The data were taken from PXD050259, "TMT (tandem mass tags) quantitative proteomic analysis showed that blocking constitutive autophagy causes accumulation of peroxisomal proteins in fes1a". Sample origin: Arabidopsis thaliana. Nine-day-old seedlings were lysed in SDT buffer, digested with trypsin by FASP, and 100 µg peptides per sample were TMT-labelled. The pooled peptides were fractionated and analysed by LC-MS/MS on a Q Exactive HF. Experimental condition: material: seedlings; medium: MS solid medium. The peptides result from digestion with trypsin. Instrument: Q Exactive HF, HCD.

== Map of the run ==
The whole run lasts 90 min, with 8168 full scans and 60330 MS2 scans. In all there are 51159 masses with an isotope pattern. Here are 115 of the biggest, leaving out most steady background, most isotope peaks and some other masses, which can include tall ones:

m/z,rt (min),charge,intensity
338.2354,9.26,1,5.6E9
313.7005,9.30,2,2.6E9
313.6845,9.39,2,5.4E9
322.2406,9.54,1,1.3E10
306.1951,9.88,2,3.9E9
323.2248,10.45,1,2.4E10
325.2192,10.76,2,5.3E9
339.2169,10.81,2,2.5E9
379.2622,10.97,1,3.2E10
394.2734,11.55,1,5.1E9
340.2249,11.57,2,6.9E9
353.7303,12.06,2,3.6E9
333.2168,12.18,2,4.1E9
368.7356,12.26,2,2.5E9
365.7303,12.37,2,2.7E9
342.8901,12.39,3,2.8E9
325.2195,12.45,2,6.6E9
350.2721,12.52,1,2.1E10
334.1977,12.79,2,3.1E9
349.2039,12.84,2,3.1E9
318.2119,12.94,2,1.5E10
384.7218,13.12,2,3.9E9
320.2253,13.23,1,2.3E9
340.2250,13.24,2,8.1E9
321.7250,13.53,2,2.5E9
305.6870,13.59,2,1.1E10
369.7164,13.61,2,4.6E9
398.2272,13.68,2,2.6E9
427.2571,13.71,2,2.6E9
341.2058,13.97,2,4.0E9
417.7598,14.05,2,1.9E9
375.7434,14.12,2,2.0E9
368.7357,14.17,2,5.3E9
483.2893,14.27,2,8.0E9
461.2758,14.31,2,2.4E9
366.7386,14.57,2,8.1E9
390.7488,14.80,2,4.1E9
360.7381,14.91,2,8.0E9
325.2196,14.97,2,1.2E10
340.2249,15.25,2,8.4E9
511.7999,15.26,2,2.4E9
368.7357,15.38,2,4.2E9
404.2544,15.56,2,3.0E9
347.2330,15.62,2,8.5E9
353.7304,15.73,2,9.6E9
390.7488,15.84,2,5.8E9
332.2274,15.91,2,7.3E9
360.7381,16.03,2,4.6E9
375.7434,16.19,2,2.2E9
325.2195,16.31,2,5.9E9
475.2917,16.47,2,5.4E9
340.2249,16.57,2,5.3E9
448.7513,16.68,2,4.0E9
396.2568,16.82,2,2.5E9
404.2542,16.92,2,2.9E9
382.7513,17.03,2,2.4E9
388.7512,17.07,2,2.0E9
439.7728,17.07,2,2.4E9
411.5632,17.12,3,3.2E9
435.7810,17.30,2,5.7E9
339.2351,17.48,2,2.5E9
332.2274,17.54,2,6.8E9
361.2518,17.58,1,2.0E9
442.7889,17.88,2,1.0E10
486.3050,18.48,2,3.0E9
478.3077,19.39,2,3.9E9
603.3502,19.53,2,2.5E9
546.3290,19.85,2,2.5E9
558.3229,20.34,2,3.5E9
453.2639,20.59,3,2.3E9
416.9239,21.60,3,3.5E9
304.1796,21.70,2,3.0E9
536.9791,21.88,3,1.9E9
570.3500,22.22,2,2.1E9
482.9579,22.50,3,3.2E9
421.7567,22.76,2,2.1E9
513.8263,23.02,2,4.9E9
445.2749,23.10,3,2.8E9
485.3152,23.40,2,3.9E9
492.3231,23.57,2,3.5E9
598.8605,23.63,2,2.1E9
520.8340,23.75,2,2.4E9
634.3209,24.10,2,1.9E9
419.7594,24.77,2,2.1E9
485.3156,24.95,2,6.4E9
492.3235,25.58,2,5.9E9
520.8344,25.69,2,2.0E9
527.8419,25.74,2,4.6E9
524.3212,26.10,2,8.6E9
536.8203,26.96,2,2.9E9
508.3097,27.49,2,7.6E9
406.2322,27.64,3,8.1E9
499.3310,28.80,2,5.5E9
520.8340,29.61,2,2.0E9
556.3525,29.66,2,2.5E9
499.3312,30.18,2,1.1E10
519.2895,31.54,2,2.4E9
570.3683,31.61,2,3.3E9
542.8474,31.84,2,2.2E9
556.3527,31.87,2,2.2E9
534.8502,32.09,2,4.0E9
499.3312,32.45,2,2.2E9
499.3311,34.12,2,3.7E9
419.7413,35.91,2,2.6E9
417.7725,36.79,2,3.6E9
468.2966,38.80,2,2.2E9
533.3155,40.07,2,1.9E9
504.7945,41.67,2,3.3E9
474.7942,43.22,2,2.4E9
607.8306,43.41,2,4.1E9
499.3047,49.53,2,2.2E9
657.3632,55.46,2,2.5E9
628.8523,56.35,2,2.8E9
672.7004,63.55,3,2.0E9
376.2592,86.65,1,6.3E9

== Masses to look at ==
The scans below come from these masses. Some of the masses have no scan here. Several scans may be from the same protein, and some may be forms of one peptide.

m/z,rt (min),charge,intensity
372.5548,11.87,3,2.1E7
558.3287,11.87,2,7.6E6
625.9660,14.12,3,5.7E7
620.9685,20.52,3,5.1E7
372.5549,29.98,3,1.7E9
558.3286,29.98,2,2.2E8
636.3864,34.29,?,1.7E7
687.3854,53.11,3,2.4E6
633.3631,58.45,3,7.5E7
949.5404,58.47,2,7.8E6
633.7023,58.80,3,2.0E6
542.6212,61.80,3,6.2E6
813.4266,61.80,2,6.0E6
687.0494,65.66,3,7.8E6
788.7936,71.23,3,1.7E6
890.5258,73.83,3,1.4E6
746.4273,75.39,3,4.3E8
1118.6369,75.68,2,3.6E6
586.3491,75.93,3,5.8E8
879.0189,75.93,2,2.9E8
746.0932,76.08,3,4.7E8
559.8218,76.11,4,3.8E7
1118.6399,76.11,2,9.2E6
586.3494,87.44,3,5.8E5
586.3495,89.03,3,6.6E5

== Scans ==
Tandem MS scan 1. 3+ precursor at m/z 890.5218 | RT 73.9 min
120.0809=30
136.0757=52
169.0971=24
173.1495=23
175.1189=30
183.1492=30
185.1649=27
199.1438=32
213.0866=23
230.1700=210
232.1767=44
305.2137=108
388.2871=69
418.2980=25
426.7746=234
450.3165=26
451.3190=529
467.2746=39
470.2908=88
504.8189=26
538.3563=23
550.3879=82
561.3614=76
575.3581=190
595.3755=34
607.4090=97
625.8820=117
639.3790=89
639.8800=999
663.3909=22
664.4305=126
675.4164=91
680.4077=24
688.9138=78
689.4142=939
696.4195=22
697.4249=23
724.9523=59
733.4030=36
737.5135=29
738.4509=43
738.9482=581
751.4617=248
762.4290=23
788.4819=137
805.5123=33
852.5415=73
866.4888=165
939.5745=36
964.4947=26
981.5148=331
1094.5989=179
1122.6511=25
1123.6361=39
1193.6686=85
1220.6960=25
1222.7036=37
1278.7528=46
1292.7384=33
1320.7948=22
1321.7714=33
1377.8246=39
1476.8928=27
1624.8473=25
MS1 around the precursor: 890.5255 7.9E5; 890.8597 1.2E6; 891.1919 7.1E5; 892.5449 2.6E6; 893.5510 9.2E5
Ions assigned: 451.3190: y1 +K(+304.21); 550.3879: y2 +V; 607.4090: y3 +G; 664.4305: y4 +G; 751.4617: y5 +S; 866.4888: y6 +D; 981.5148: y7 +N(+0.98); 1094.5989: y8 +L; 1193.6686: y9 +V; 1292.7384: y10 +V; 737.5135: b1 +(+304.21)-K(+304.21); 852.5415: b2 +D; 426.7746: b2++; 939.5745: b3 +S; 470.2908: b3++; 575.3581: b5++ +PL; 1278.7528: b6 +E; 639.8800: b6++; 1377.8246: b7 +V; 689.4142: b7++; 1476.8928: b8 +V; 738.9482: b8++; 788.4819: b9++ +V; 964.4947: y7-NH3; 680.4077: b7-H2O++; 199.1438: internal VV; 305.2137: intact tag
Best match: (+304.21)-K(+304.21)DSPLEVVVLN(+0.98)DSGGVK(+304.21)
Reliability: 0.99
Alternative assignments: none
From: Glyceraldehyde-3-phosphate dehydrogenase GAPB, chloroplastic (GAPB, P25857)

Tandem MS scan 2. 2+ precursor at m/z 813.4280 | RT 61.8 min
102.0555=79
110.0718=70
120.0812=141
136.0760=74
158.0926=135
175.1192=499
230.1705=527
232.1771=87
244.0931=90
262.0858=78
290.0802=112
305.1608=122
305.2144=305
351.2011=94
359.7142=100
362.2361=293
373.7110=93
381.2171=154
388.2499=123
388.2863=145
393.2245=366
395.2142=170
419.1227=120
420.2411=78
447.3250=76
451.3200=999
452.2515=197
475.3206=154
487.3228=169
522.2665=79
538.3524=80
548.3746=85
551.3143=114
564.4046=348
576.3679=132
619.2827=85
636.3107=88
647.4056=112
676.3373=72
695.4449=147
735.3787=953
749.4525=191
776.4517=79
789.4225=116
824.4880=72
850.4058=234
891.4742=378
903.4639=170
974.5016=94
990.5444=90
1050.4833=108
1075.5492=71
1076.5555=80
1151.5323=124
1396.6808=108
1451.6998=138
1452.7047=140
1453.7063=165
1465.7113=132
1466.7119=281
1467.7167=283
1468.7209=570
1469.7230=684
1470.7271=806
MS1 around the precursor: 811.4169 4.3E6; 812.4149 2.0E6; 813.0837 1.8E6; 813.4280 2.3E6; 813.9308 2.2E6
Ions assigned: 175.1192: y1 +R; 393.2245: y3 +AF; 522.2665: y4 +E; 636.3107: y5 +N; 735.3787: y6 +V; 850.4058: y7 +D; 1050.4833: y9 +AE; 1151.5323: y10 +T; 362.2361: b1 +(+304.21)-G; 475.3206: b2 +L; 576.3679: b3 +T; 647.4056: b4 +A; 776.4517: b5 +E; 891.4742: b6 +D; 990.5444: b7 +V; 158.0926: y1-NH3; 305.1608: y2-NH3; 619.2827: y5-NH3; 447.3250: a2; 548.3746: a3; 102.0555: E immonium; 120.0812: F immonium; 305.2144: intact tag
Best match: (+304.21)-GLTAEDVNEAFR
Reliability: 0.99
Alternative assignments: none
From: Glyceraldehyde-3-phosphate dehydrogenase GAPB, chloroplastic (GAPB, P25857)

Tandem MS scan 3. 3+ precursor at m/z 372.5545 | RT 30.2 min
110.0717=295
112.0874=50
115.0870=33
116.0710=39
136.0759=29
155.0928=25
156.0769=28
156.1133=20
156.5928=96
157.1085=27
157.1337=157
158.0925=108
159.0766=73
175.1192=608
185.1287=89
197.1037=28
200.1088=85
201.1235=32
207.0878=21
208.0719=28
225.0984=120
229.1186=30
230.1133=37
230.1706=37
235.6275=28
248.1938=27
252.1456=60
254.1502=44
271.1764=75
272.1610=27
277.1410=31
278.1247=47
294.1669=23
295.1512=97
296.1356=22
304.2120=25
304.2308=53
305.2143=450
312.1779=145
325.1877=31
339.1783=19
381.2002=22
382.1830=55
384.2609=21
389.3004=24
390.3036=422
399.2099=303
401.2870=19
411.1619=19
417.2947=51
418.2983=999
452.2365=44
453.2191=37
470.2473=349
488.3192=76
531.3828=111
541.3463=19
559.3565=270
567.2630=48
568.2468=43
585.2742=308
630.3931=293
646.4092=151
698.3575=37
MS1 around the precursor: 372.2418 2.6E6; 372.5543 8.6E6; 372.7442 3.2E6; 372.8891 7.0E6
Ions assigned: 175.1192: y1 +R; 312.1779: y2 +H; 156.5928: y2++; 399.2099: y3 +S; 200.1088: y3++; 470.2473: y4 +A; 235.6275: y4++; 585.2742: y5 +D; 698.3575: y6 +L; 418.2983: b1 +(+304.21)-L; 531.3828: b2 +L; 646.4092: b3 +D; 157.1085: y1-H2O; 158.0925: y1-NH3; 294.1669: y2-H2O; 295.1512: y2-NH3; 381.2002: y3-H2O; 382.1830: y3-NH3; 452.2365: y4-H2O; 453.2191: y4-NH3; 567.2630: y5-H2O; 568.2468: y5-NH3; 390.3036: a1; 159.0766: internal AS; 197.1037: internal SH-CO; 201.1235: internal LD-CO; 207.0878: internal SH-H2O; 225.0984: internal SH; 229.1186: internal LD; 278.1247: internal ASH-H2O; 296.1356: internal ASH; 411.1619: internal DASH; 110.0717: H immonium; 112.0874: R-NH3 immonium; 305.2143: intact tag
Best match: (+304.21)-LLDASHR
Reliability: 0.99
Alternative assignments: none
From: Glyceraldehyde-3-phosphate dehydrogenase GAPB, chloroplastic (GAPB, P25857) (or a close relative)

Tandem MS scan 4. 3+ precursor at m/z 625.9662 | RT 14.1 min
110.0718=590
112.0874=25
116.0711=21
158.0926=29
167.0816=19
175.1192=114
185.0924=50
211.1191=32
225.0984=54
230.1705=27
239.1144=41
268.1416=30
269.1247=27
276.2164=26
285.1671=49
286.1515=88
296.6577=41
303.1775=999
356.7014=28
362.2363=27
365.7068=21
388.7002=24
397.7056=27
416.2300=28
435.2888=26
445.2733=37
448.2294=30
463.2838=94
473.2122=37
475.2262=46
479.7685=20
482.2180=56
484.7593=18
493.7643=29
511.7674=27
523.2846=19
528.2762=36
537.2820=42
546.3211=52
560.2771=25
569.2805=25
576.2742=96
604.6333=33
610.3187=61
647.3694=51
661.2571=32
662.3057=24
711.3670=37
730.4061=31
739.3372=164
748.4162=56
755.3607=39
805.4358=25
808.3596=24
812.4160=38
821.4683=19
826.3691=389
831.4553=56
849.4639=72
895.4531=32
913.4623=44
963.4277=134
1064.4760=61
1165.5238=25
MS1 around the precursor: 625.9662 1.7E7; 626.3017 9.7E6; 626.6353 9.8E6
Ions assigned: 175.1192: y1 +R; 303.1775: y2 +Q; 475.2262: y4 +GD; 576.2742: y5 +T; 739.3372: y6 +Y; 826.3691: y7 +S; 963.4277: y8 +H; 482.2180: y8++; 1064.4760: y9 +T; 1165.5238: y10 +T; 362.2363: b1 +(+304.21)-G; 463.2838: b2 +T; 610.3187: b3 +M(+15.99); 711.3670: b4 +T; 812.4160: b5 +T; 913.4623: b6 +T; 569.2805: b8++ +HS; 158.0926: y1-NH3; 285.1671: y2-H2O; 286.1515: y2-NH3; 808.3596: y7-H2O; 473.2122: y8-H2O++; 445.2733: b2-H2O; 546.3211: b3-CH4SO; 647.3694: b4-CH4SO; 748.4162: b5-CH4SO; 849.4639: b6-CH4SO; 895.4531: b6-H2O; 560.2771: b8-H2O++; 435.2888: a2; 604.6333: precursor-CH4SO+++; 211.1191: internal TH-CO; 225.0984: internal HS; 239.1144: internal TH; 110.0718: H immonium; 112.0874: R-NH3 immonium
Best match: (+304.21)-GTM(+15.99)TTTHSYTGDQR
Reliability: 0.99
Alternative assignments: none
From: Glyceraldehyde-3-phosphate dehydrogenase GAPB, chloroplastic (GAPB, P25857) (or a close relative)

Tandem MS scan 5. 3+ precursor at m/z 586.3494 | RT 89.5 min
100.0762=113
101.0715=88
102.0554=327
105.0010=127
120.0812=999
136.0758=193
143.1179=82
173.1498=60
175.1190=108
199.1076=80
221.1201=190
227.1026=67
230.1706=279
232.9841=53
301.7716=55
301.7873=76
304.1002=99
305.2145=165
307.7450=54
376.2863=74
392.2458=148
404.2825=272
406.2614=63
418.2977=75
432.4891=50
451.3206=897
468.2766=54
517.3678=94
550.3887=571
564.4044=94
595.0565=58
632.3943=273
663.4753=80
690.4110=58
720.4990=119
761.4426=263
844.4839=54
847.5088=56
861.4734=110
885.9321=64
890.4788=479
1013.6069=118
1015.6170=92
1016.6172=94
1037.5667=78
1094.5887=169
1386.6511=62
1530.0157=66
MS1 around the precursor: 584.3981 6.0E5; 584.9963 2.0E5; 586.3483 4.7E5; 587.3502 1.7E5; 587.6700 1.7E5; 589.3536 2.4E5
Ions assigned: 451.3206: y1 +K(+304.21); 550.3887: y2 +V; 663.4753: y3 +I; 720.4990: y4 +G; 404.2825: b1 +(+304.21)-V; 517.3678: b2 +L; 632.3943: b3 +D; 761.4426: b4 +E; 890.4788: b5 +E; 376.2863: a1; 102.0554: E immonium; 120.0812: F immonium; 305.2145: intact tag
Best match: (+304.21)-VLDEEFGIVK(+304.21)
Reliability: 0.99
Alternative assignments: none
From: Glyceraldehyde-3-phosphate dehydrogenase GAPB, chloroplastic (GAPB, P25857)

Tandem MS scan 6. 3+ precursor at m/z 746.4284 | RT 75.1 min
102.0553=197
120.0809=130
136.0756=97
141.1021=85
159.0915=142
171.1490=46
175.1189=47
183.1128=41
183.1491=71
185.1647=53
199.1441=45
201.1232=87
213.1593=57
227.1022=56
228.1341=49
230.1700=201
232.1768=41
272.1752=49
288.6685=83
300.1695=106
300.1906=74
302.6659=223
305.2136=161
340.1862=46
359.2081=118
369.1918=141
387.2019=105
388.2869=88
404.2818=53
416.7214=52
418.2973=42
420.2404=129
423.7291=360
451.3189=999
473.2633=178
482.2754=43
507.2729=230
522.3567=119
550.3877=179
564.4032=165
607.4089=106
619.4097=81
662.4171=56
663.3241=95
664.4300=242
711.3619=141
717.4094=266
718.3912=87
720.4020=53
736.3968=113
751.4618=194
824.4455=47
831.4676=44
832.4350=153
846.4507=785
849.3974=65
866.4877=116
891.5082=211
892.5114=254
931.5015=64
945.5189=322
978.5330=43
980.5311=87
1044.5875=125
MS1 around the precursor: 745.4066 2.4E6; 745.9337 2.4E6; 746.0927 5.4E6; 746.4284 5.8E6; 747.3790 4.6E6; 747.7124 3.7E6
Ions assigned: 451.3189: y1 +K(+304.21); 550.3877: y2 +V; 607.4089: y3 +G; 664.4300: y4 +G; 751.4618: y5 +S; 866.4877: y6 +D; 980.5311: y7 +N; 420.2404: b1 +(+304.21)-D; 507.2729: b2 +S; 717.4094: b4 +PL; 846.4507: b5 +E; 945.5189: b6 +V; 1044.5875: b7 +V; 171.1490: internal VV-CO; 185.1647: internal VL-CO; 199.1441: internal VV; 213.1593: internal VL; 228.1341: internal LN; 340.1862: internal PLE; 102.0553: E immonium; 305.2136: intact tag
Best match: (+304.21)-DSPLEVVVLNDSGGVK(+304.21) selected as M+1
Reliability: 0.99
Alternative assignments: none
From: Glyceraldehyde-3-phosphate dehydrogenase GAPB, chloroplastic (GAPB, P25857)

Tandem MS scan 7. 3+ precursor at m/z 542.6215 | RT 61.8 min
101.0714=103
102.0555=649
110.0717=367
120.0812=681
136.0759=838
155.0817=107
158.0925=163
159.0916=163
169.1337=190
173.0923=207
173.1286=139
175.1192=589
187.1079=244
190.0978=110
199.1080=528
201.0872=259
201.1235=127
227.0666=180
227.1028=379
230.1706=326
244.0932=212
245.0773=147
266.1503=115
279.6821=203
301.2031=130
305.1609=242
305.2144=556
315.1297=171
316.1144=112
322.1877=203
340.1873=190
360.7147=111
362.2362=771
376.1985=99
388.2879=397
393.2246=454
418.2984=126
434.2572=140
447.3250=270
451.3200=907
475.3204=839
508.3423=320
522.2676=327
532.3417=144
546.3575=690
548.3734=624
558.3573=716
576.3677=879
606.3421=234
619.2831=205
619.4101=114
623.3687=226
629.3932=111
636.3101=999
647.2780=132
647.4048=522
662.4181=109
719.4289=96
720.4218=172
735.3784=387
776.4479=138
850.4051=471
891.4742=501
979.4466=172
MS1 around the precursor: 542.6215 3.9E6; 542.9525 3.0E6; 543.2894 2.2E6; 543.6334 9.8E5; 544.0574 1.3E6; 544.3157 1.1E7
The same neutral mass as scan 2, in a different charge state and at about the same time. The peaks in common include that scan's b5, b6, y1, y3, y4, y5, y6 and y7.
Ions assigned: 175.1192: y1 +R; 322.1877: y2 +F; 393.2246: y3 +A; 522.2676: y4 +E; 636.3101: y5 +N; 735.3784: y6 +V; 850.4051: y7 +D; 979.4466: y8 +E; 362.2362: b1 +(+304.21)-G; 475.3204: b2 +L; 576.3677: b3 +T; 647.4048: b4 +A; 776.4479: b5 +E; 891.4742: b6 +D; 158.0925: y1-NH3; 305.1609: y2-NH3; 376.1985: y3-NH3; 619.2831: y5-NH3; 558.3573: b3-H2O; 629.3932: b4-H2O; 447.3250: a2; 548.3734: a3; 619.4101: a4; 155.0817: internal TA-H2O; 173.0923: internal TA; 201.0872: internal AE; 227.0666: internal ED-H2O; 244.0932: internal NE; 245.0773: internal ED; 315.1297: internal NEA; 316.1144: internal AED; 102.0555: E immonium; 120.0812: F immonium; 305.2144: intact tag
Best match: (+304.21)-GLTAEDVNEAFR
Reliability: 0.99
Alternative assignments: none
From: Glyceraldehyde-3-phosphate dehydrogenase GAPB, chloroplastic (GAPB, P25857)

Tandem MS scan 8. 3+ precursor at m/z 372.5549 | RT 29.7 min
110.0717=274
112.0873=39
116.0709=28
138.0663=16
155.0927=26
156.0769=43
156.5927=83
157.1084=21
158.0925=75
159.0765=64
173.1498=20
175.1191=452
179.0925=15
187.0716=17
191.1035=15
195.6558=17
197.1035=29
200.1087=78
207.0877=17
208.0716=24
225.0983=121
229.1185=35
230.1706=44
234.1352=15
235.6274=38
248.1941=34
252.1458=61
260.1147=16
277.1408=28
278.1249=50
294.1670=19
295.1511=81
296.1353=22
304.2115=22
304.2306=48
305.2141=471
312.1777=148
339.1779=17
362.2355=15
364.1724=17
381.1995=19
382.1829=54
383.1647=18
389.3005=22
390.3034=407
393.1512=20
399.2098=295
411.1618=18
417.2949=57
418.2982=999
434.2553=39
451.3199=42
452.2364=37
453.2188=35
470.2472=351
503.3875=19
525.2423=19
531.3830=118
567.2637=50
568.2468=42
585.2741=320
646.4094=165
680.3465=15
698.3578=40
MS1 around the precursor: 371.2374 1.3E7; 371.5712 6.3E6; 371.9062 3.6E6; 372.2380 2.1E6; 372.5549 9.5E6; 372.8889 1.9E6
Same precursor as scan 3. Recurring here: scan 3's y2, y2++, y3, y3++, y4, y4++, y5 and y6.
Ions assigned: 175.1191: y1 +R; 312.1777: y2 +H; 156.5927: y2++; 399.2098: y3 +S; 200.1087: y3++; 470.2472: y4 +A; 235.6274: y4++; 585.2741: y5 +D; 698.3578: y6 +L; 418.2982: b1 +(+304.21)-L; 531.3830: b2 +L; 646.4094: b3 +D; 157.1084: y1-H2O; 158.0925: y1-NH3; 294.1670: y2-H2O; 295.1511: y2-NH3; 381.1995: y3-H2O; 382.1829: y3-NH3; 191.1035: y3-H2O++; 452.2364: y4-H2O; 453.2188: y4-NH3; 567.2637: y5-H2O; 568.2468: y5-NH3; 680.3465: y6-H2O; 390.3034: a1; 503.3875: a2; 159.0765: internal AS; 187.0716: internal DA; 197.1035: internal SH-CO; 207.0877: internal SH-H2O; 225.0983: internal SH; 229.1185: internal LD; 278.1249: internal ASH-H2O; 296.1353: internal ASH; 411.1618: internal DASH; 110.0717: H immonium; 112.0873: R-NH3 immonium; 305.2141: intact tag
Best match: (+304.21)-LLDASHR
Reliability: 0.99
Alternative assignments: none
From: Glyceraldehyde-3-phosphate dehydrogenase GAPB, chloroplastic (GAPB, P25857) (or a close relative)

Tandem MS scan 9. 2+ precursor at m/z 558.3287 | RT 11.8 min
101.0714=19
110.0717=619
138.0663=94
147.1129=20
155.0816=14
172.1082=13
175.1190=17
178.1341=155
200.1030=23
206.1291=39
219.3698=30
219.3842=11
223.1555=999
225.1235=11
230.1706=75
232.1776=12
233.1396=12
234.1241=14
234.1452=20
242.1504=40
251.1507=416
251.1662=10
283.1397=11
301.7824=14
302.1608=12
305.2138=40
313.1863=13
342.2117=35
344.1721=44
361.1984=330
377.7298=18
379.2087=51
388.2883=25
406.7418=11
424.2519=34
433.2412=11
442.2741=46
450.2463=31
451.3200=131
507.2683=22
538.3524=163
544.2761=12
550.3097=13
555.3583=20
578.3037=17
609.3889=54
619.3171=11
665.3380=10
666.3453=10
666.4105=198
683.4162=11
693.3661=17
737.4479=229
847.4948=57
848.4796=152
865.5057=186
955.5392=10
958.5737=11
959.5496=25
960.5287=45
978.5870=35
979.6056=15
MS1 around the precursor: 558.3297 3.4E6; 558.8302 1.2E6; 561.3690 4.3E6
Ions assigned: 451.3200: y1 +K(+304.21); 538.3524: y2 +S; 609.3889: y3 +A; 666.4105: y4 +G; 737.4479: y5 +A; 865.5057: y6 +Q; 978.5870: y7 +I; 251.1507: b2 +HI; 379.2087: b3 +Q; 450.2463: b4 +A; 507.2683: b5 +G; 578.3037: b6 +A; 665.3380: b7 +S; 847.4948: y6-H2O; 848.4796: y6-NH3; 424.2519: y6-H2O++; 233.1396: b2-H2O; 361.1984: b3-H2O; 223.1555: a2; 550.3097: a6; 172.1082: internal QA-CO; 200.1030: internal QA; 242.1504: internal IQ; 313.1863: internal IQA; 101.0714: Q immonium; 110.0717: H immonium; 305.2138: intact tag
Best match: HIQAGASK(+304.21)
Reliability: 0.99
Alternative assignments: none
From: Glyceraldehyde-3-phosphate dehydrogenase GAPB, chloroplastic (GAPB, P25857)

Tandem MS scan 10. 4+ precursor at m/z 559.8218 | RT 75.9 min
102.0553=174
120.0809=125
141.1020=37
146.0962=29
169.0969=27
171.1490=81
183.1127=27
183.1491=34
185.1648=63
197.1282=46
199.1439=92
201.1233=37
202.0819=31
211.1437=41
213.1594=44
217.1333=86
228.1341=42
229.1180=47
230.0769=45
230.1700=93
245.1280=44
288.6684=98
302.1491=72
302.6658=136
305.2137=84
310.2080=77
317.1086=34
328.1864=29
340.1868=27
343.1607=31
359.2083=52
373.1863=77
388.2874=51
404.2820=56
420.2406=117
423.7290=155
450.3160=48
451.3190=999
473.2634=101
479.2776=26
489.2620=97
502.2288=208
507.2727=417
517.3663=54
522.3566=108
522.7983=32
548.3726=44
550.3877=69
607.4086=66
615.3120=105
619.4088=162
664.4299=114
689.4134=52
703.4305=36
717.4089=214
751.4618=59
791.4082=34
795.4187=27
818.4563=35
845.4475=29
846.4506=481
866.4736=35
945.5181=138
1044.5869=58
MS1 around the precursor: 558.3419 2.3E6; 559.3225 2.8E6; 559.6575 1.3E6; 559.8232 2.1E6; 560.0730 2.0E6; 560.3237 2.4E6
Relative to scan 1, this peptide measures about 433.29 Da lighter. Recurring here: that scan's y1, y2, y3, y4 and y5.
Ions assigned: 451.3190: y1 +K(+304.21); 550.3877: y2 +V; 607.4086: y3 +G; 664.4299: y4 +G; 751.4618: y5 +S; 420.2406: b1 +(+304.21)-D; 507.2727: b2 +S; 717.4089: b4 +PL; 846.4506: b5 +E; 945.5181: b6 +V; 1044.5869: b7 +V; 489.2620: b2-H2O; 479.2776: a2; 689.4134: a4; 818.4563: a5; 171.1490: internal VV-CO; 183.1491: internal PL-CO; 185.1648: internal VL-CO; 199.1439: internal VV; 201.1233: internal EV-CO; 202.0819: internal SGG; 211.1437: internal PL; 213.1594: internal VL; 228.1341: internal LN; 229.1180: internal EV; 230.0769: internal ND; 317.1086: internal NDS; 328.1864: internal EVV; 340.1868: internal PLE; 343.1607: internal LND; 102.0553: E immonium; 305.2137: intact tag
Best match: (+304.21)-DSPLEVVVLNDSGGVK(+304.21)
Reliability: 0.99
Alternative assignments: none
From: Glyceraldehyde-3-phosphate dehydrogenase GAPB, chloroplastic (GAPB, P25857)

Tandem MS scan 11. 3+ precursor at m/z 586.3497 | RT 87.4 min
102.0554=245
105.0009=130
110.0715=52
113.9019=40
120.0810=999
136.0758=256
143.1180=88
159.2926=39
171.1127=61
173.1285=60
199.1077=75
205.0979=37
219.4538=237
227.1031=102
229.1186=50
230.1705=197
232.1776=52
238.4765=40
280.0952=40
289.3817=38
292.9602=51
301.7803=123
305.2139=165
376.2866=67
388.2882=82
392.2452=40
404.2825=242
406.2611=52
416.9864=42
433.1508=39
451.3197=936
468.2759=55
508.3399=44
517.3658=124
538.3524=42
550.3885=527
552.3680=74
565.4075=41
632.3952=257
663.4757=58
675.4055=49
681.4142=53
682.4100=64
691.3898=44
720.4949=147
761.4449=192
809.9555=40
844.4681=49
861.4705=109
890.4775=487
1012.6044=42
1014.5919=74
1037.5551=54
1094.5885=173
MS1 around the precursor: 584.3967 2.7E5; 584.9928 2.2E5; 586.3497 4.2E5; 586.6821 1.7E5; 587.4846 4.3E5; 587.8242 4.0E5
The same precursor as scan 5, but 2 min earlier. The peaks in common include that scan's b2, b3, b4, b5, y1, y2, y3 and y4.
Ions assigned: 451.3197: y1 +K(+304.21); 550.3885: y2 +V; 663.4757: y3 +I; 720.4949: y4 +G; 404.2825: b1 +(+304.21)-V; 517.3658: b2 +L; 632.3952: b3 +D; 761.4449: b4 +E; 890.4775: b5 +E; 1037.5551: b6 +F; 1094.5885: b7 +G; 376.2866: a1; 143.1180: internal GI-CO; 171.1127: internal GI; 205.0979: internal FG; 229.1186: internal LD; 102.0554: E immonium; 120.0810: F immonium; 305.2139: intact tag
Best match: (+304.21)-VLDEEFGIVK(+304.21)
Reliability: 0.99
Alternative assignments: none
From: Glyceraldehyde-3-phosphate dehydrogenase GAPB, chloroplastic (GAPB, P25857)

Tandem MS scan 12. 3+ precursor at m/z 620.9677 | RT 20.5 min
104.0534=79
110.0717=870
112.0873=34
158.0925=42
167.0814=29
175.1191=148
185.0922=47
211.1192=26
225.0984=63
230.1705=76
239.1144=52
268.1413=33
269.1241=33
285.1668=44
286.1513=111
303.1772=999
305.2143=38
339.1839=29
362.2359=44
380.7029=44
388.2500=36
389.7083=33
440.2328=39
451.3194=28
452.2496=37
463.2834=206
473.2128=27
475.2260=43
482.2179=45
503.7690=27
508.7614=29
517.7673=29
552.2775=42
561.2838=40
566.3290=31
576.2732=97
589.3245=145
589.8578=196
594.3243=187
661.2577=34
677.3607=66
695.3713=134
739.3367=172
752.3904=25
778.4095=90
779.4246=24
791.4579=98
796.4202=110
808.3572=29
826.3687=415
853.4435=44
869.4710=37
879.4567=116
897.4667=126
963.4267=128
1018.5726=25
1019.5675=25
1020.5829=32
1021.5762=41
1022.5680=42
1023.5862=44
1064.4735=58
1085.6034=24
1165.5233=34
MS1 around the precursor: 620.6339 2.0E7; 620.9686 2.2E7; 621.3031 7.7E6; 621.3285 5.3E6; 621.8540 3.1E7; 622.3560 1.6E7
Ions assigned: 175.1191: y1 +R; 303.1772: y2 +Q; 475.2260: y4 +GD; 576.2732: y5 +T; 739.3367: y6 +Y; 826.3687: y7 +S; 963.4267: y8 +H; 482.2179: y8++; 1064.4735: y9 +T; 1165.5233: y10 +T; 362.2359: b1 +(+304.21)-G; 463.2834: b2 +T; 594.3243: b3 +M; 695.3713: b4 +T; 796.4202: b5 +T; 897.4667: b6 +T; 517.7673: b7++ +H; 561.2838: b8++ +S; 158.0925: y1-NH3; 285.1668: y2-H2O; 286.1513: y2-NH3; 808.3572: y7-H2O; 473.2128: y8-H2O++; 677.3607: b4-H2O; 778.4095: b5-H2O; 879.4567: b6-H2O; 508.7614: b7-H2O++; 552.2775: b8-H2O++; 566.3290: a3; 869.4710: a6; 211.1192: internal TH-CO; 225.0984: internal HS; 239.1144: internal TH; 104.0534: M immonium; 110.0717: H immonium; 112.0873: R-NH3 immonium; 305.2143: intact tag
Best match: (+304.21)-GTMTTTHSYTGDQR selected as M+1
Reliability: 0.99
Alternative assignments: none
From: Glyceraldehyde-3-phosphate dehydrogenase GAPB, chloroplastic (GAPB, P25857) (or a close relative)

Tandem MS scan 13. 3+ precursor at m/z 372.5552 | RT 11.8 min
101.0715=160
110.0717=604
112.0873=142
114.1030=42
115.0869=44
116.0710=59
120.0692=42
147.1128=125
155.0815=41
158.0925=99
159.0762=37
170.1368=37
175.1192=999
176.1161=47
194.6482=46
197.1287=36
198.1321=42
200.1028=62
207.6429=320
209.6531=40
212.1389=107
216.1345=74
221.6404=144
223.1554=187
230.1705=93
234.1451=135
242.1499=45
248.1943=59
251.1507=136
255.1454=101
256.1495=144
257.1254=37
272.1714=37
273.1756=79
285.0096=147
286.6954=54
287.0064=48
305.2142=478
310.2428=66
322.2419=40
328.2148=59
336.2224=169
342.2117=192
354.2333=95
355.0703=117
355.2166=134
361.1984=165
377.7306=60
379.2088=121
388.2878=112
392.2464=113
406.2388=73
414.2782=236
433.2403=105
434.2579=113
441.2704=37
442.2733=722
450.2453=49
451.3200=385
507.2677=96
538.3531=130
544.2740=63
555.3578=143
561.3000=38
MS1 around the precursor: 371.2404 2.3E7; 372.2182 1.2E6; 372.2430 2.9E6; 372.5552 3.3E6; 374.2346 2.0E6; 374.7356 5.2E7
The same neutral mass as scan 9, at another charge and at about the same time. Recurring here: that scan's b2, b3, b4, b5, y1 and y2.
Ions assigned: 451.3200: y1 +K(+304.21); 538.3531: y2 +S; 251.1507: b2 +HI; 379.2088: b3 +Q; 450.2453: b4 +A; 507.2677: b5 +G; 361.1984: b3-H2O; 223.1554: a2; 200.1028: internal AGA; 257.1254: internal QAG; 101.0715: Q immonium; 110.0717: H immonium; 305.2142: intact tag
Best match: HIQAGASK(+304.21)
Reliability: 0.99
Alternative assignments: none
From: Glyceraldehyde-3-phosphate dehydrogenase GAPB, chloroplastic (GAPB, P25857)

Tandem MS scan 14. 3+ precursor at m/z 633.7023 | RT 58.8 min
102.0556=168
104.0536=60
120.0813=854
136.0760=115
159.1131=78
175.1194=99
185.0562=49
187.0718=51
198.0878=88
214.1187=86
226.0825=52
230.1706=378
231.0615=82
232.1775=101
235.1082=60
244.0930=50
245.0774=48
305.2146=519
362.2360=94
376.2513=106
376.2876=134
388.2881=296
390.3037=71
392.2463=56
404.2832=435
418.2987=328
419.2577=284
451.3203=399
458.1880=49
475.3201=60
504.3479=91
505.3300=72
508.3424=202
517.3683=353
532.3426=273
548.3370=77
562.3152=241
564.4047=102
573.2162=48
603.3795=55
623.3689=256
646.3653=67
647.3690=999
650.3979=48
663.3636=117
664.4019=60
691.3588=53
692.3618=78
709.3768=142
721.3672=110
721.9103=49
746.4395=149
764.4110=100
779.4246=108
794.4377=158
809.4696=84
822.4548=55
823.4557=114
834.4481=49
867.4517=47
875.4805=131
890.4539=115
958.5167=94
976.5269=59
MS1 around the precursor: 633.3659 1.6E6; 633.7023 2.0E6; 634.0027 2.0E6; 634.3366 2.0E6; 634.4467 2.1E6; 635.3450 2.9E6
Ions assigned: 451.3203: y1 +K(+304.21); 508.3424: y2 +G; 623.3689: y3 +D; 809.4696: y5 +SV; 691.3588: y10++; 418.2987: b1 +(+304.21)-I; 517.3683: b2 +V; 746.4395: b4 +DN; 875.4805: b5 +E; 976.5269: b6 +T; 958.5167: b6-H2O; 390.3037: a1; 458.1880: internal VDNE; 102.0556: E immonium; 305.2146: intact tag
Best match: (+304.21)-IVDNETISVDGK(+304.21) selected as M+1
Reliability: 0.90
Alternative assignments: none
From: Glyceraldehyde-3-phosphate dehydrogenase GAPB, chloroplastic (GAPB, P25857)

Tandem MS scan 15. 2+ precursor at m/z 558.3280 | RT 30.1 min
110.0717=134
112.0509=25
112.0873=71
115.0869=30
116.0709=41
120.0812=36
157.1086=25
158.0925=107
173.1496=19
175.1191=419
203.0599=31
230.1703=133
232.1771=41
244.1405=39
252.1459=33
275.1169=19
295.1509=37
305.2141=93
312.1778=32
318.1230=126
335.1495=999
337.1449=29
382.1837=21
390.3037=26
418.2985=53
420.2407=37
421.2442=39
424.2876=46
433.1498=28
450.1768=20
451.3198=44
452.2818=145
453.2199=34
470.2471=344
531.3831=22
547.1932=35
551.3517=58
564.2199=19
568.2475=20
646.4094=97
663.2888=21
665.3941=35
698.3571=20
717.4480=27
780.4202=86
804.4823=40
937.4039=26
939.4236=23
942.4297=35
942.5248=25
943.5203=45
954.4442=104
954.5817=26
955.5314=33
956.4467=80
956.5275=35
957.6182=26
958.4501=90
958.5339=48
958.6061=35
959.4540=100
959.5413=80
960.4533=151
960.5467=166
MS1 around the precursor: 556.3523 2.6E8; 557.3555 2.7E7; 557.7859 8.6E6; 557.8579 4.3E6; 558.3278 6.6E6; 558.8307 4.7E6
The same neutral mass as scan 3, in a different charge state and at about the same time. Shared peaks include that scan's b1, b2, b3, y1, y2, y4 and y6.
Ions assigned: 175.1191: y1 +R; 312.1778: y2 +H; 470.2471: y4 +AS; 698.3571: y6 +LD; 418.2985: b1 +(+304.21)-L; 531.3831: b2 +L; 646.4094: b3 +D; 717.4480: b4 +A; 804.4823: b5 +S; 157.1086: y1-H2O; 158.0925: y1-NH3; 295.1509: y2-NH3; 382.1837: y3-NH3; 453.2199: y4-NH3; 568.2475: y5-NH3; 390.3037: a1; 110.0717: H immonium; 112.0873: R-NH3 immonium; 305.2141: intact tag
Best match: (+304.21)-LLDASHR
Reliability: 0.99
Alternative assignments: none
From: Glyceraldehyde-3-phosphate dehydrogenase GAPB, chloroplastic (GAPB, P25857) (or a close relative)

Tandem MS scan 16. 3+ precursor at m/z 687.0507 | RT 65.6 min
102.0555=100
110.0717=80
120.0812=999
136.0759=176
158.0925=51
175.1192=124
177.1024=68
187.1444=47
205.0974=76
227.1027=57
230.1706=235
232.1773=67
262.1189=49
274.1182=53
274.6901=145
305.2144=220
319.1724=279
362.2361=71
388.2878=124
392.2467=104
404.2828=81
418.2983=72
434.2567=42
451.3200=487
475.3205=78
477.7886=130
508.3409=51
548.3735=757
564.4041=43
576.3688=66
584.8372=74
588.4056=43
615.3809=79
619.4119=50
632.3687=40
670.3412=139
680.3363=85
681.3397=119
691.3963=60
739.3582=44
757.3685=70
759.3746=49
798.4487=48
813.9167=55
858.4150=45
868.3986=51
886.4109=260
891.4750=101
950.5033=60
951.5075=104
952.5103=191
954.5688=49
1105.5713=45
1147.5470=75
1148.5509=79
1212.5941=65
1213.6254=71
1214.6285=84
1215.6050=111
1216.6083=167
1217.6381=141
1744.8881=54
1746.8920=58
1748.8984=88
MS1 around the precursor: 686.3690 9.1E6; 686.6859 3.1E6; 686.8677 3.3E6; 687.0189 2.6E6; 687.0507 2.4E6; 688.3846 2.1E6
Compared with scan 7, the neutral mass is about 433.29 Da heavier. Recurring here: scan 7's b1, b2, b3 and b6.
Ions assigned: 451.3200: y1 +K(+304.21); 954.5688: y5; 477.7886: y5++; 584.8372: y7++ +VN(+0.98); 362.2361: b1 +(+304.21)-G; 475.3205: b2 +L; 576.3688: b3 +T; 891.4750: b6 +AED; 1105.5713: b8 +VN(+0.98); 1216.6083: b9-H2O; 548.3735: a3; 102.0555: E immonium; 120.0812: F immonium; 305.2144: intact tag
Best match: (+304.21)-GLTAEDVN(+0.98)EAFRK(+304.21)
Reliability: 0.98
Alternative assignments: none
From: Glyceraldehyde-3-phosphate dehydrogenase GAPB, chloroplastic (GAPB, P25857)

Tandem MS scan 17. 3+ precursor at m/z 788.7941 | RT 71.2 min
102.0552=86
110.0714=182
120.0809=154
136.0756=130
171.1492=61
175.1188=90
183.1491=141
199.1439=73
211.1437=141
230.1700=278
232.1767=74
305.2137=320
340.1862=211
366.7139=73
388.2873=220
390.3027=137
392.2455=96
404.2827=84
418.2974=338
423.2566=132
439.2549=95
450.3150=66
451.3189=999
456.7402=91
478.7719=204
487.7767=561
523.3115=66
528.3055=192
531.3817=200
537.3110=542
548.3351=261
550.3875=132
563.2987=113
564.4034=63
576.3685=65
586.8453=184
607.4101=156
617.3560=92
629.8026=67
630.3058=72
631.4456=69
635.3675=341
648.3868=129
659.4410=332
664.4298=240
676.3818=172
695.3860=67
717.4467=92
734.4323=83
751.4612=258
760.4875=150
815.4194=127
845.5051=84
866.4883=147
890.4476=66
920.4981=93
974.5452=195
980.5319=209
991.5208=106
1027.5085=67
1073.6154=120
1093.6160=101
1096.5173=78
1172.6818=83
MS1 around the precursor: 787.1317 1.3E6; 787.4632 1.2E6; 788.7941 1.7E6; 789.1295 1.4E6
Against scan 10, this peptide measures about 128.10 Da heavier. Recurring here: that scan's y1, y2, y3, y4 and y5. Shifted by that mass: that scan's b1 to 548.3351 (b2 here), b2 to 635.3675 (b3 here), b4 to 845.5051 (b5 here), b5 to 974.5452 (b6 here), b6 to 1073.6154 (b7 here).
Ions assigned: 451.3189: y1 +K(+304.21); 550.3875: y2 +V; 607.4101: y3 +G; 664.4298: y4 +G; 751.4612: y5 +S; 866.4883: y6 +D; 980.5319: y7 +N; 1093.6160: y8 +L; 548.3351: b2 +K(+304.21)D; 635.3675: b3 +S; 366.7139: b4++ +P; 845.5051: b5 +L; 423.2566: b5++; 974.5452: b6 +E; 487.7767: b6++; 1073.6154: b7 +V; 537.3110: b7++; 1172.6818: b8 +V; 586.8453: b8++; 734.4323: y5-NH3; 617.3560: b3-H2O; 478.7719: b6-H2O++; 528.3055: b7-H2O++; 171.1492: internal VV-CO; 183.1491: internal PL-CO; 199.1439: internal VV; 211.1437: internal PL; 340.1862: internal PLE; 439.2549: internal PLEV; 102.0552: E immonium; 305.2137: intact tag
Best match: K(+304.21)DSPLEVVVLNDSGGVK(+304.21)
Reliability: 0.55
Alternative assignments: (+304.21)-KDSPLEVVVLNDSGGVK(+304.21) - 0.45
Localization is not certain.
From: Glyceraldehyde-3-phosphate dehydrogenase GAPB, chloroplastic (GAPB, P25857)

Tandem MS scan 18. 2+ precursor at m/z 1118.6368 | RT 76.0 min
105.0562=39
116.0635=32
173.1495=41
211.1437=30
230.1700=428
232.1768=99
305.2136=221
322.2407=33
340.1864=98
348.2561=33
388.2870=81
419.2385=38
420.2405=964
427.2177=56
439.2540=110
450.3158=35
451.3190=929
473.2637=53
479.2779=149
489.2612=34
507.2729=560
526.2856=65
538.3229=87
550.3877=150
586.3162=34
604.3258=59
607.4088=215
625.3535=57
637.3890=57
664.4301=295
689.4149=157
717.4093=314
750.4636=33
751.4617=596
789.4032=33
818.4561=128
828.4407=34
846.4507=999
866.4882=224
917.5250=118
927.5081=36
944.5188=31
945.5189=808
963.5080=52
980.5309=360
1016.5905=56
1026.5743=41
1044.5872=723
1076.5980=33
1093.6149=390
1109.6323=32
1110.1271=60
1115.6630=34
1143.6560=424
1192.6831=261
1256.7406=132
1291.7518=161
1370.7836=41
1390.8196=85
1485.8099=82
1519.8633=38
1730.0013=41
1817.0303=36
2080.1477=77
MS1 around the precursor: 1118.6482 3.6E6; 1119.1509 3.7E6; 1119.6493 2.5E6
The same neutral mass as scan 10, at another charge and at about the same time. Shared peaks include scan 10's b5, b6, b7, y1, y2, y3, y4 and y5.
Ions assigned: 451.3190: y1 +K(+304.21); 550.3877: y2 +V; 607.4088: y3 +G; 664.4301: y4 +G; 751.4617: y5 +S; 866.4882: y6 +D; 980.5309: y7 +N; 1093.6149: y8 +L; 1192.6831: y9 +V; 1291.7518: y10 +V; 1390.8196: y11 +V; 1519.8633: y12 +E; 1730.0013: y14 +PL; 1817.0303: y15 +S; 420.2405: b1 +(+304.21)-D; 507.2729: b2 +S; 604.3258: b3 +P; 717.4093: b4 +L; 846.4507: b5 +E; 945.5189: b6 +V; 1044.5872: b7 +V; 1143.6560: b8 +V; 1256.7406: b9 +L; 1370.7836: b10 +N; 1485.8099: b11 +D; 963.5080: y7-NH3; 1076.5980: y8-NH3; 489.2612: b2-H2O; 586.3162: b3-H2O; 828.4407: b5-H2O; 927.5081: b6-H2O; 1026.5743: b7-H2O; 479.2779: a2; 689.4149: a4; 818.4561: a5; 917.5250: a6; 1016.5905: a7; 1115.6630: a8; 1109.6323: precursor-H2O++; 1110.1271: precursor-NH3++; 211.1437: internal PL; 340.1864: internal PLE; 427.2177: internal SPLE; 439.2540: internal PLEV; 538.3229: internal PLEVV; 637.3890: internal PLEVVV; 305.2136: intact tag
Best match: (+304.21)-DSPLEVVVLNDSGGVK(+304.21)
Reliability: 0.99
Alternative assignments: none
From: Glyceraldehyde-3-phosphate dehydrogenase GAPB, chloroplastic (GAPB, P25857)

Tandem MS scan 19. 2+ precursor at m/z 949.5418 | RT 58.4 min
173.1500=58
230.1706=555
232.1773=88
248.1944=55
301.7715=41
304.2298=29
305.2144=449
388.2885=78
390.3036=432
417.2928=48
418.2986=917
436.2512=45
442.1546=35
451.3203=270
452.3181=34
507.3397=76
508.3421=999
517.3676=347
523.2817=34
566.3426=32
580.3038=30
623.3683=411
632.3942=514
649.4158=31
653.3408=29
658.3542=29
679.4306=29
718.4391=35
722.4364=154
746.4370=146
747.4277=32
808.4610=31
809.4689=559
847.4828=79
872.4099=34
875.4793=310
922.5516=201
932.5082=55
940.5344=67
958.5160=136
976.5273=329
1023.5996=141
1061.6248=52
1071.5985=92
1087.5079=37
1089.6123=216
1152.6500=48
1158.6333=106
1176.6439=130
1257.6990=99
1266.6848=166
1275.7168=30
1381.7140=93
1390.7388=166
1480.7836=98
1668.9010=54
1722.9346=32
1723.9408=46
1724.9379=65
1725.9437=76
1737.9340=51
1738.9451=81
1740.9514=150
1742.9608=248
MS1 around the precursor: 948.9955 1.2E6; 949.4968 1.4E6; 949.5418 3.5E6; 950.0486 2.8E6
Ions assigned: 451.3203: y1 +K(+304.21); 508.3421: y2 +G; 623.3683: y3 +D; 722.4364: y4 +V; 809.4689: y5 +S; 922.5516: y6 +I; 1023.5996: y7 +T; 1152.6500: y8 +E; 1266.6848: y9 +N; 1381.7140: y10 +D; 1480.7836: y11 +V; 418.2986: b1 +(+304.21)-I; 517.3676: b2 +V; 632.3942: b3 +D; 746.4370: b4 +N; 875.4793: b5 +E; 976.5273: b6 +T; 1089.6123: b7 +I; 1176.6439: b8 +S; 1275.7168: b9 +V; 1390.7388: b10 +D; 958.5160: b6-H2O; 1071.5985: b7-H2O; 1158.6333: b8-H2O; 1257.6990: b9-H2O; 390.3036: a1; 718.4391: a4; 847.4828: a5; 940.5344: precursor-H2O++; 305.2144: intact tag
Best match: (+304.21)-IVDNETISVDGK(+304.21)
Reliability: 0.99
Alternative assignments: none
From: Glyceraldehyde-3-phosphate dehydrogenase GAPB, chloroplastic (GAPB, P25857)

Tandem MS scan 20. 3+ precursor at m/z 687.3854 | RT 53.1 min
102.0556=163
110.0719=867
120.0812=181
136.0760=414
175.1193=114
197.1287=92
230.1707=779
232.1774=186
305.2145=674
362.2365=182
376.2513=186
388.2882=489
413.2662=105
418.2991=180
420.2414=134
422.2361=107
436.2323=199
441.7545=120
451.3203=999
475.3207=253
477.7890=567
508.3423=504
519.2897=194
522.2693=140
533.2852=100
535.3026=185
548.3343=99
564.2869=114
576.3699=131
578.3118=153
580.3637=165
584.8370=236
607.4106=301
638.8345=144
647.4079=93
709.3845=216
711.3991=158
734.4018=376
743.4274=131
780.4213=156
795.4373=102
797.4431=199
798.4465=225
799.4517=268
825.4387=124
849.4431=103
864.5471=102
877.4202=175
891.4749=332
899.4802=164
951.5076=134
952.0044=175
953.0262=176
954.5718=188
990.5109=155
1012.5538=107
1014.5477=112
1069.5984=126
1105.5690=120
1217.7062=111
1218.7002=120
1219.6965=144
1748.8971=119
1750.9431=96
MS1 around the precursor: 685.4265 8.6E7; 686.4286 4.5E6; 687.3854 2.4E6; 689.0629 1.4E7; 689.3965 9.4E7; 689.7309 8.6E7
Ions assigned: 451.3203: y1 +K(+304.21); 413.2662: y4++ +AFR; 954.5718: y5 +E; 477.7890: y5++; 1069.5984: y6 +N(+0.98); 535.3026: y6++; 584.8370: y7++ +V; 362.2365: b1 +(+304.21)-G; 475.3207: b2 +L; 576.3699: b3 +T; 647.4079: b4 +A; 891.4749: b6 +ED; 1105.5690: b8 +VN(+0.98); 102.0556: E immonium; 120.0812: F immonium; 305.2145: intact tag
Best match: (+304.21)-GLTAEDVN(+0.98)EAFRK(+304.21) selected as M+1
Reliability: 0.90
Alternative assignments: none
From: Glyceraldehyde-3-phosphate dehydrogenase GAPB, chloroplastic (GAPB, P25857)

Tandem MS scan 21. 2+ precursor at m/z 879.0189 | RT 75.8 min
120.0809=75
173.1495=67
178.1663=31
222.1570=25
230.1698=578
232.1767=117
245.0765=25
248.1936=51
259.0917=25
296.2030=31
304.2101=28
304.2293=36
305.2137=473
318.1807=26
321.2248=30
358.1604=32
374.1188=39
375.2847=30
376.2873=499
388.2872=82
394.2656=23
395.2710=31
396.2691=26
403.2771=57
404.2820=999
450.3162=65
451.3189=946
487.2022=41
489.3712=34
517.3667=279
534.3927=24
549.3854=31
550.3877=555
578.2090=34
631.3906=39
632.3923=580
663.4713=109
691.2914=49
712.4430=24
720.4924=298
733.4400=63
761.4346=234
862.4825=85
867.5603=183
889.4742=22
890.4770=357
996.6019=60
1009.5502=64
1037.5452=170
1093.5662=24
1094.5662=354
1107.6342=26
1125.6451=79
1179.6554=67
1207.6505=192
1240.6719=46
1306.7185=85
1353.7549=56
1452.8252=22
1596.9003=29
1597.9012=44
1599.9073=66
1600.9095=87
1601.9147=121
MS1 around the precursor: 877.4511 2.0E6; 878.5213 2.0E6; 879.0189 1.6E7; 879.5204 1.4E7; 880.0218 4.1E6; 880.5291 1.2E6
Same neutral mass as scan 5, at another charge, but 14 min earlier. The peaks in common include that scan's b2, b3, b4, b5, y1, y2, y3 and y4.
Ions assigned: 451.3189: y1 +K(+304.21); 550.3877: y2 +V; 663.4713: y3 +I; 720.4924: y4 +G; 867.5603: y5 +F; 996.6019: y6 +E; 1125.6451: y7 +E; 1240.6719: y8 +D; 1353.7549: y9 +L; 404.2820: b1 +(+304.21)-V; 517.3667: b2 +L; 632.3923: b3 +D; 761.4346: b4 +E; 890.4770: b5 +E; 1037.5452: b6 +F; 1094.5662: b7 +G; 1207.6505: b8 +I; 1306.7185: b9 +V; 1107.6342: y7-H2O; 376.2873: a1; 489.3712: a2; 733.4400: a4; 862.4825: a5; 1009.5502: a6; 1179.6554: a8; 245.0765: internal DE; 259.0917: internal EE; 318.1807: internal FGI; 358.1604: internal LDE; 374.1188: internal DEE; 487.2022: internal LDEE; 120.0809: F immonium; 305.2137: intact tag
Best match: (+304.21)-VLDEEFGIVK(+304.21)
Reliability: 0.99
Alternative assignments: none
From: Glyceraldehyde-3-phosphate dehydrogenase GAPB, chloroplastic (GAPB, P25857)

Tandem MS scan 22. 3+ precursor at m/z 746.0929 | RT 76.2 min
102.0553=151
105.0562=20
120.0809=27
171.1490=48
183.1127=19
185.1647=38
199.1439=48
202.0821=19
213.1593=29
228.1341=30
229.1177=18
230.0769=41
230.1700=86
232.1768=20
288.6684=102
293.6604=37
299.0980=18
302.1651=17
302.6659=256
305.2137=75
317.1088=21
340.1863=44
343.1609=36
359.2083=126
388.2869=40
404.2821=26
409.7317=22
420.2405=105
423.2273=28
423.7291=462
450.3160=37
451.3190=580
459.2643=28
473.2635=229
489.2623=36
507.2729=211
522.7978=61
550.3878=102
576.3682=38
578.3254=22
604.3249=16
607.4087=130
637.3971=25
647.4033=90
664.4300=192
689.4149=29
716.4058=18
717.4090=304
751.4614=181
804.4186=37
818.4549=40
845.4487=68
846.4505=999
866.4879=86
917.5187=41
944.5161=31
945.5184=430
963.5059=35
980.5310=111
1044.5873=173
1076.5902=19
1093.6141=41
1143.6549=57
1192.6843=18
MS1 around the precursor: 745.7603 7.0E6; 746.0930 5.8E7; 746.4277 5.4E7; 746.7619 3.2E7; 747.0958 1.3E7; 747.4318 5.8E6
The same neutral mass as scan 10, in a different charge state and at about the same time. Shared peaks include scan 10's b5, b6, b7, y1, y2, y3, y4 and y5.
Ions assigned: 451.3190: y1 +K(+304.21); 550.3878: y2 +V; 607.4087: y3 +G; 664.4300: y4 +G; 751.4614: y5 +S; 866.4879: y6 +D; 980.5310: y7 +N; 1093.6141: y8 +L; 1192.6843: y9 +V; 420.2405: b1 +(+304.21)-D; 507.2729: b2 +S; 604.3249: b3 +P; 717.4090: b4 +L; 846.4505: b5 +E; 945.5184: b6 +V; 1044.5873: b7 +V; 1143.6549: b8 +V; 647.4033: y4-NH3; 963.5059: y7-NH3; 1076.5902: y8-NH3; 489.2623: b2-H2O; 689.4149: a4; 818.4549: a5; 917.5187: a6; 171.1490: internal VV-CO; 185.1647: internal VL-CO; 199.1439: internal VV; 202.0821: internal SGG; 213.1593: internal VL; 228.1341: internal LN; 229.1177: internal EV; 230.0769: internal ND; 299.0980: internal NDS-H2O; 317.1088: internal NDS; 340.1863: internal PLE; 343.1609: internal LND; 102.0553: E immonium; 305.2137: intact tag
Best match: (+304.21)-DSPLEVVVLNDSGGVK(+304.21)
Reliability: 0.99
Alternative assignments: none
From: Glyceraldehyde-3-phosphate dehydrogenase GAPB, chloroplastic (GAPB, P25857)

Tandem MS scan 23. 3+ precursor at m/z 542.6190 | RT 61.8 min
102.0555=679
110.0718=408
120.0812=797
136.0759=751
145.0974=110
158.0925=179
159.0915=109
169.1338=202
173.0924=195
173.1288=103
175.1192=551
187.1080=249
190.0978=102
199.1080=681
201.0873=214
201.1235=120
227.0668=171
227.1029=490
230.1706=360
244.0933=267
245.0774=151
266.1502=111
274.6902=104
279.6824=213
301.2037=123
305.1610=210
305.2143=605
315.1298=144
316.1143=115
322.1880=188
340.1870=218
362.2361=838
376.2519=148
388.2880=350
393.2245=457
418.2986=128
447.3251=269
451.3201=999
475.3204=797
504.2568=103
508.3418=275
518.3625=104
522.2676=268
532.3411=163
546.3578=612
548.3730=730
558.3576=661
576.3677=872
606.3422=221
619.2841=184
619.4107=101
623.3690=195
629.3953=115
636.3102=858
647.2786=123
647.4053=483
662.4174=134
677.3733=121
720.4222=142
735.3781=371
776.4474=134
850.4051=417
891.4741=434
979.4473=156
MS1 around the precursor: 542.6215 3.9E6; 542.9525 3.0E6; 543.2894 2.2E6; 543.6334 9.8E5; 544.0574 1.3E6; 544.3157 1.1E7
The same neutral mass as scan 2, in a different charge state and at about the same time. The peaks in common include that scan's b5, b6, y1, y3, y4, y5, y6 and y7.
Ions assigned: 175.1192: y1 +R; 322.1880: y2 +F; 393.2245: y3 +A; 522.2676: y4 +E; 636.3102: y5 +N; 735.3781: y6 +V; 850.4051: y7 +D; 979.4473: y8 +E; 362.2361: b1 +(+304.21)-G; 475.3204: b2 +L; 576.3677: b3 +T; 647.4053: b4 +A; 776.4474: b5 +E; 891.4741: b6 +D; 158.0925: y1-NH3; 305.1610: y2-NH3; 504.2568: y4-H2O; 619.2841: y5-NH3; 558.3576: b3-H2O; 629.3953: b4-H2O; 447.3251: a2; 548.3730: a3; 619.4107: a4; 145.0974: internal TA-CO; 173.0924: internal TA; 201.0873: internal AE; 227.0668: internal ED-H2O; 244.0933: internal NE; 245.0774: internal ED; 315.1298: internal NEA; 316.1143: internal AED; 102.0555: E immonium; 120.0812: F immonium; 305.2143: intact tag
Best match: (+304.21)-GLTAEDVNEAFR
Reliability: 0.99
Alternative assignments: none
From: Glyceraldehyde-3-phosphate dehydrogenase GAPB, chloroplastic (GAPB, P25857)

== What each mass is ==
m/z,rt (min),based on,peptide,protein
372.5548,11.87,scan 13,HIQAGASK(+304.21),GAPB
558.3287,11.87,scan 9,HIQAGASK(+304.21),GAPB
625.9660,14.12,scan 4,(+304.21)-GTM(+15.99)TTTHSYTGDQR,GAPB (or a close relative)
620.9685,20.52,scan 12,(+304.21)-GTMTTTHSYTGDQR selected as M+1,GAPB (or a close relative)
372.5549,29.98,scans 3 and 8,(+304.21)-LLDASHR,GAPB (or a close relative)
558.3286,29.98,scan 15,(+304.21)-LLDASHR,GAPB (or a close relative)
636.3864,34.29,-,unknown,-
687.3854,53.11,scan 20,(+304.21)-GLTAEDVN(+0.98)EAFRK(+304.21) selected as M+1,GAPB
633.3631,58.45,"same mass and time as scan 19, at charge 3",(+304.21)-IVDNETISVDGK(+304.21),GAPB
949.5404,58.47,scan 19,(+304.21)-IVDNETISVDGK(+304.21),GAPB
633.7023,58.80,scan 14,(+304.21)-IVDNETISVDGK(+304.21) selected as M+1,GAPB
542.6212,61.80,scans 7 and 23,(+304.21)-GLTAEDVNEAFR,GAPB
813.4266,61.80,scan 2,(+304.21)-GLTAEDVNEAFR,GAPB
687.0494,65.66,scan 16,(+304.21)-GLTAEDVN(+0.98)EAFRK(+304.21),GAPB
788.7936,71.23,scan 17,K(+304.21)DSPLEVVVLNDSGGVK(+304.21) (site uncertain),GAPB
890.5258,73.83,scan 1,(+304.21)-K(+304.21)DSPLEVVVLN(+0.98)DSGGVK(+304.21),GAPB
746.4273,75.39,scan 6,(+304.21)-DSPLEVVVLNDSGGVK(+304.21) selected as M+1,GAPB
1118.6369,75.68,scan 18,(+304.21)-DSPLEVVVLNDSGGVK(+304.21),GAPB
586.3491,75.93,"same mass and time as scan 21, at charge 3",(+304.21)-VLDEEFGIVK(+304.21),GAPB
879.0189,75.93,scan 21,(+304.21)-VLDEEFGIVK(+304.21),GAPB
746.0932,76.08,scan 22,(+304.21)-DSPLEVVVLNDSGGVK(+304.21),GAPB
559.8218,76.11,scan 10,(+304.21)-DSPLEVVVLNDSGGVK(+304.21),GAPB
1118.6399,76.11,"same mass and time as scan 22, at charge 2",(+304.21)-DSPLEVVVLNDSGGVK(+304.21),GAPB
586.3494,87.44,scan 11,(+304.21)-VLDEEFGIVK(+304.21),GAPB
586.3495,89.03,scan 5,(+304.21)-VLDEEFGIVK(+304.21),GAPB

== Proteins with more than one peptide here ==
- Scans 1, 2, 3, 4, 5, 6, 7, 8, 9, 10, 11, 12, 13, 14, 15, 16, 17, 18, 19, 20, 21, 22 and 23: 9 peptides of Glyceraldehyde-3-phosphate dehydrogenase GAPB, chloroplastic (GAPB, P25857). These scans cover residues 104-120, 141-152, 191-198, 246-276 and 335-347 of its 447 residues. 2 of the peptides could also come from a close relative.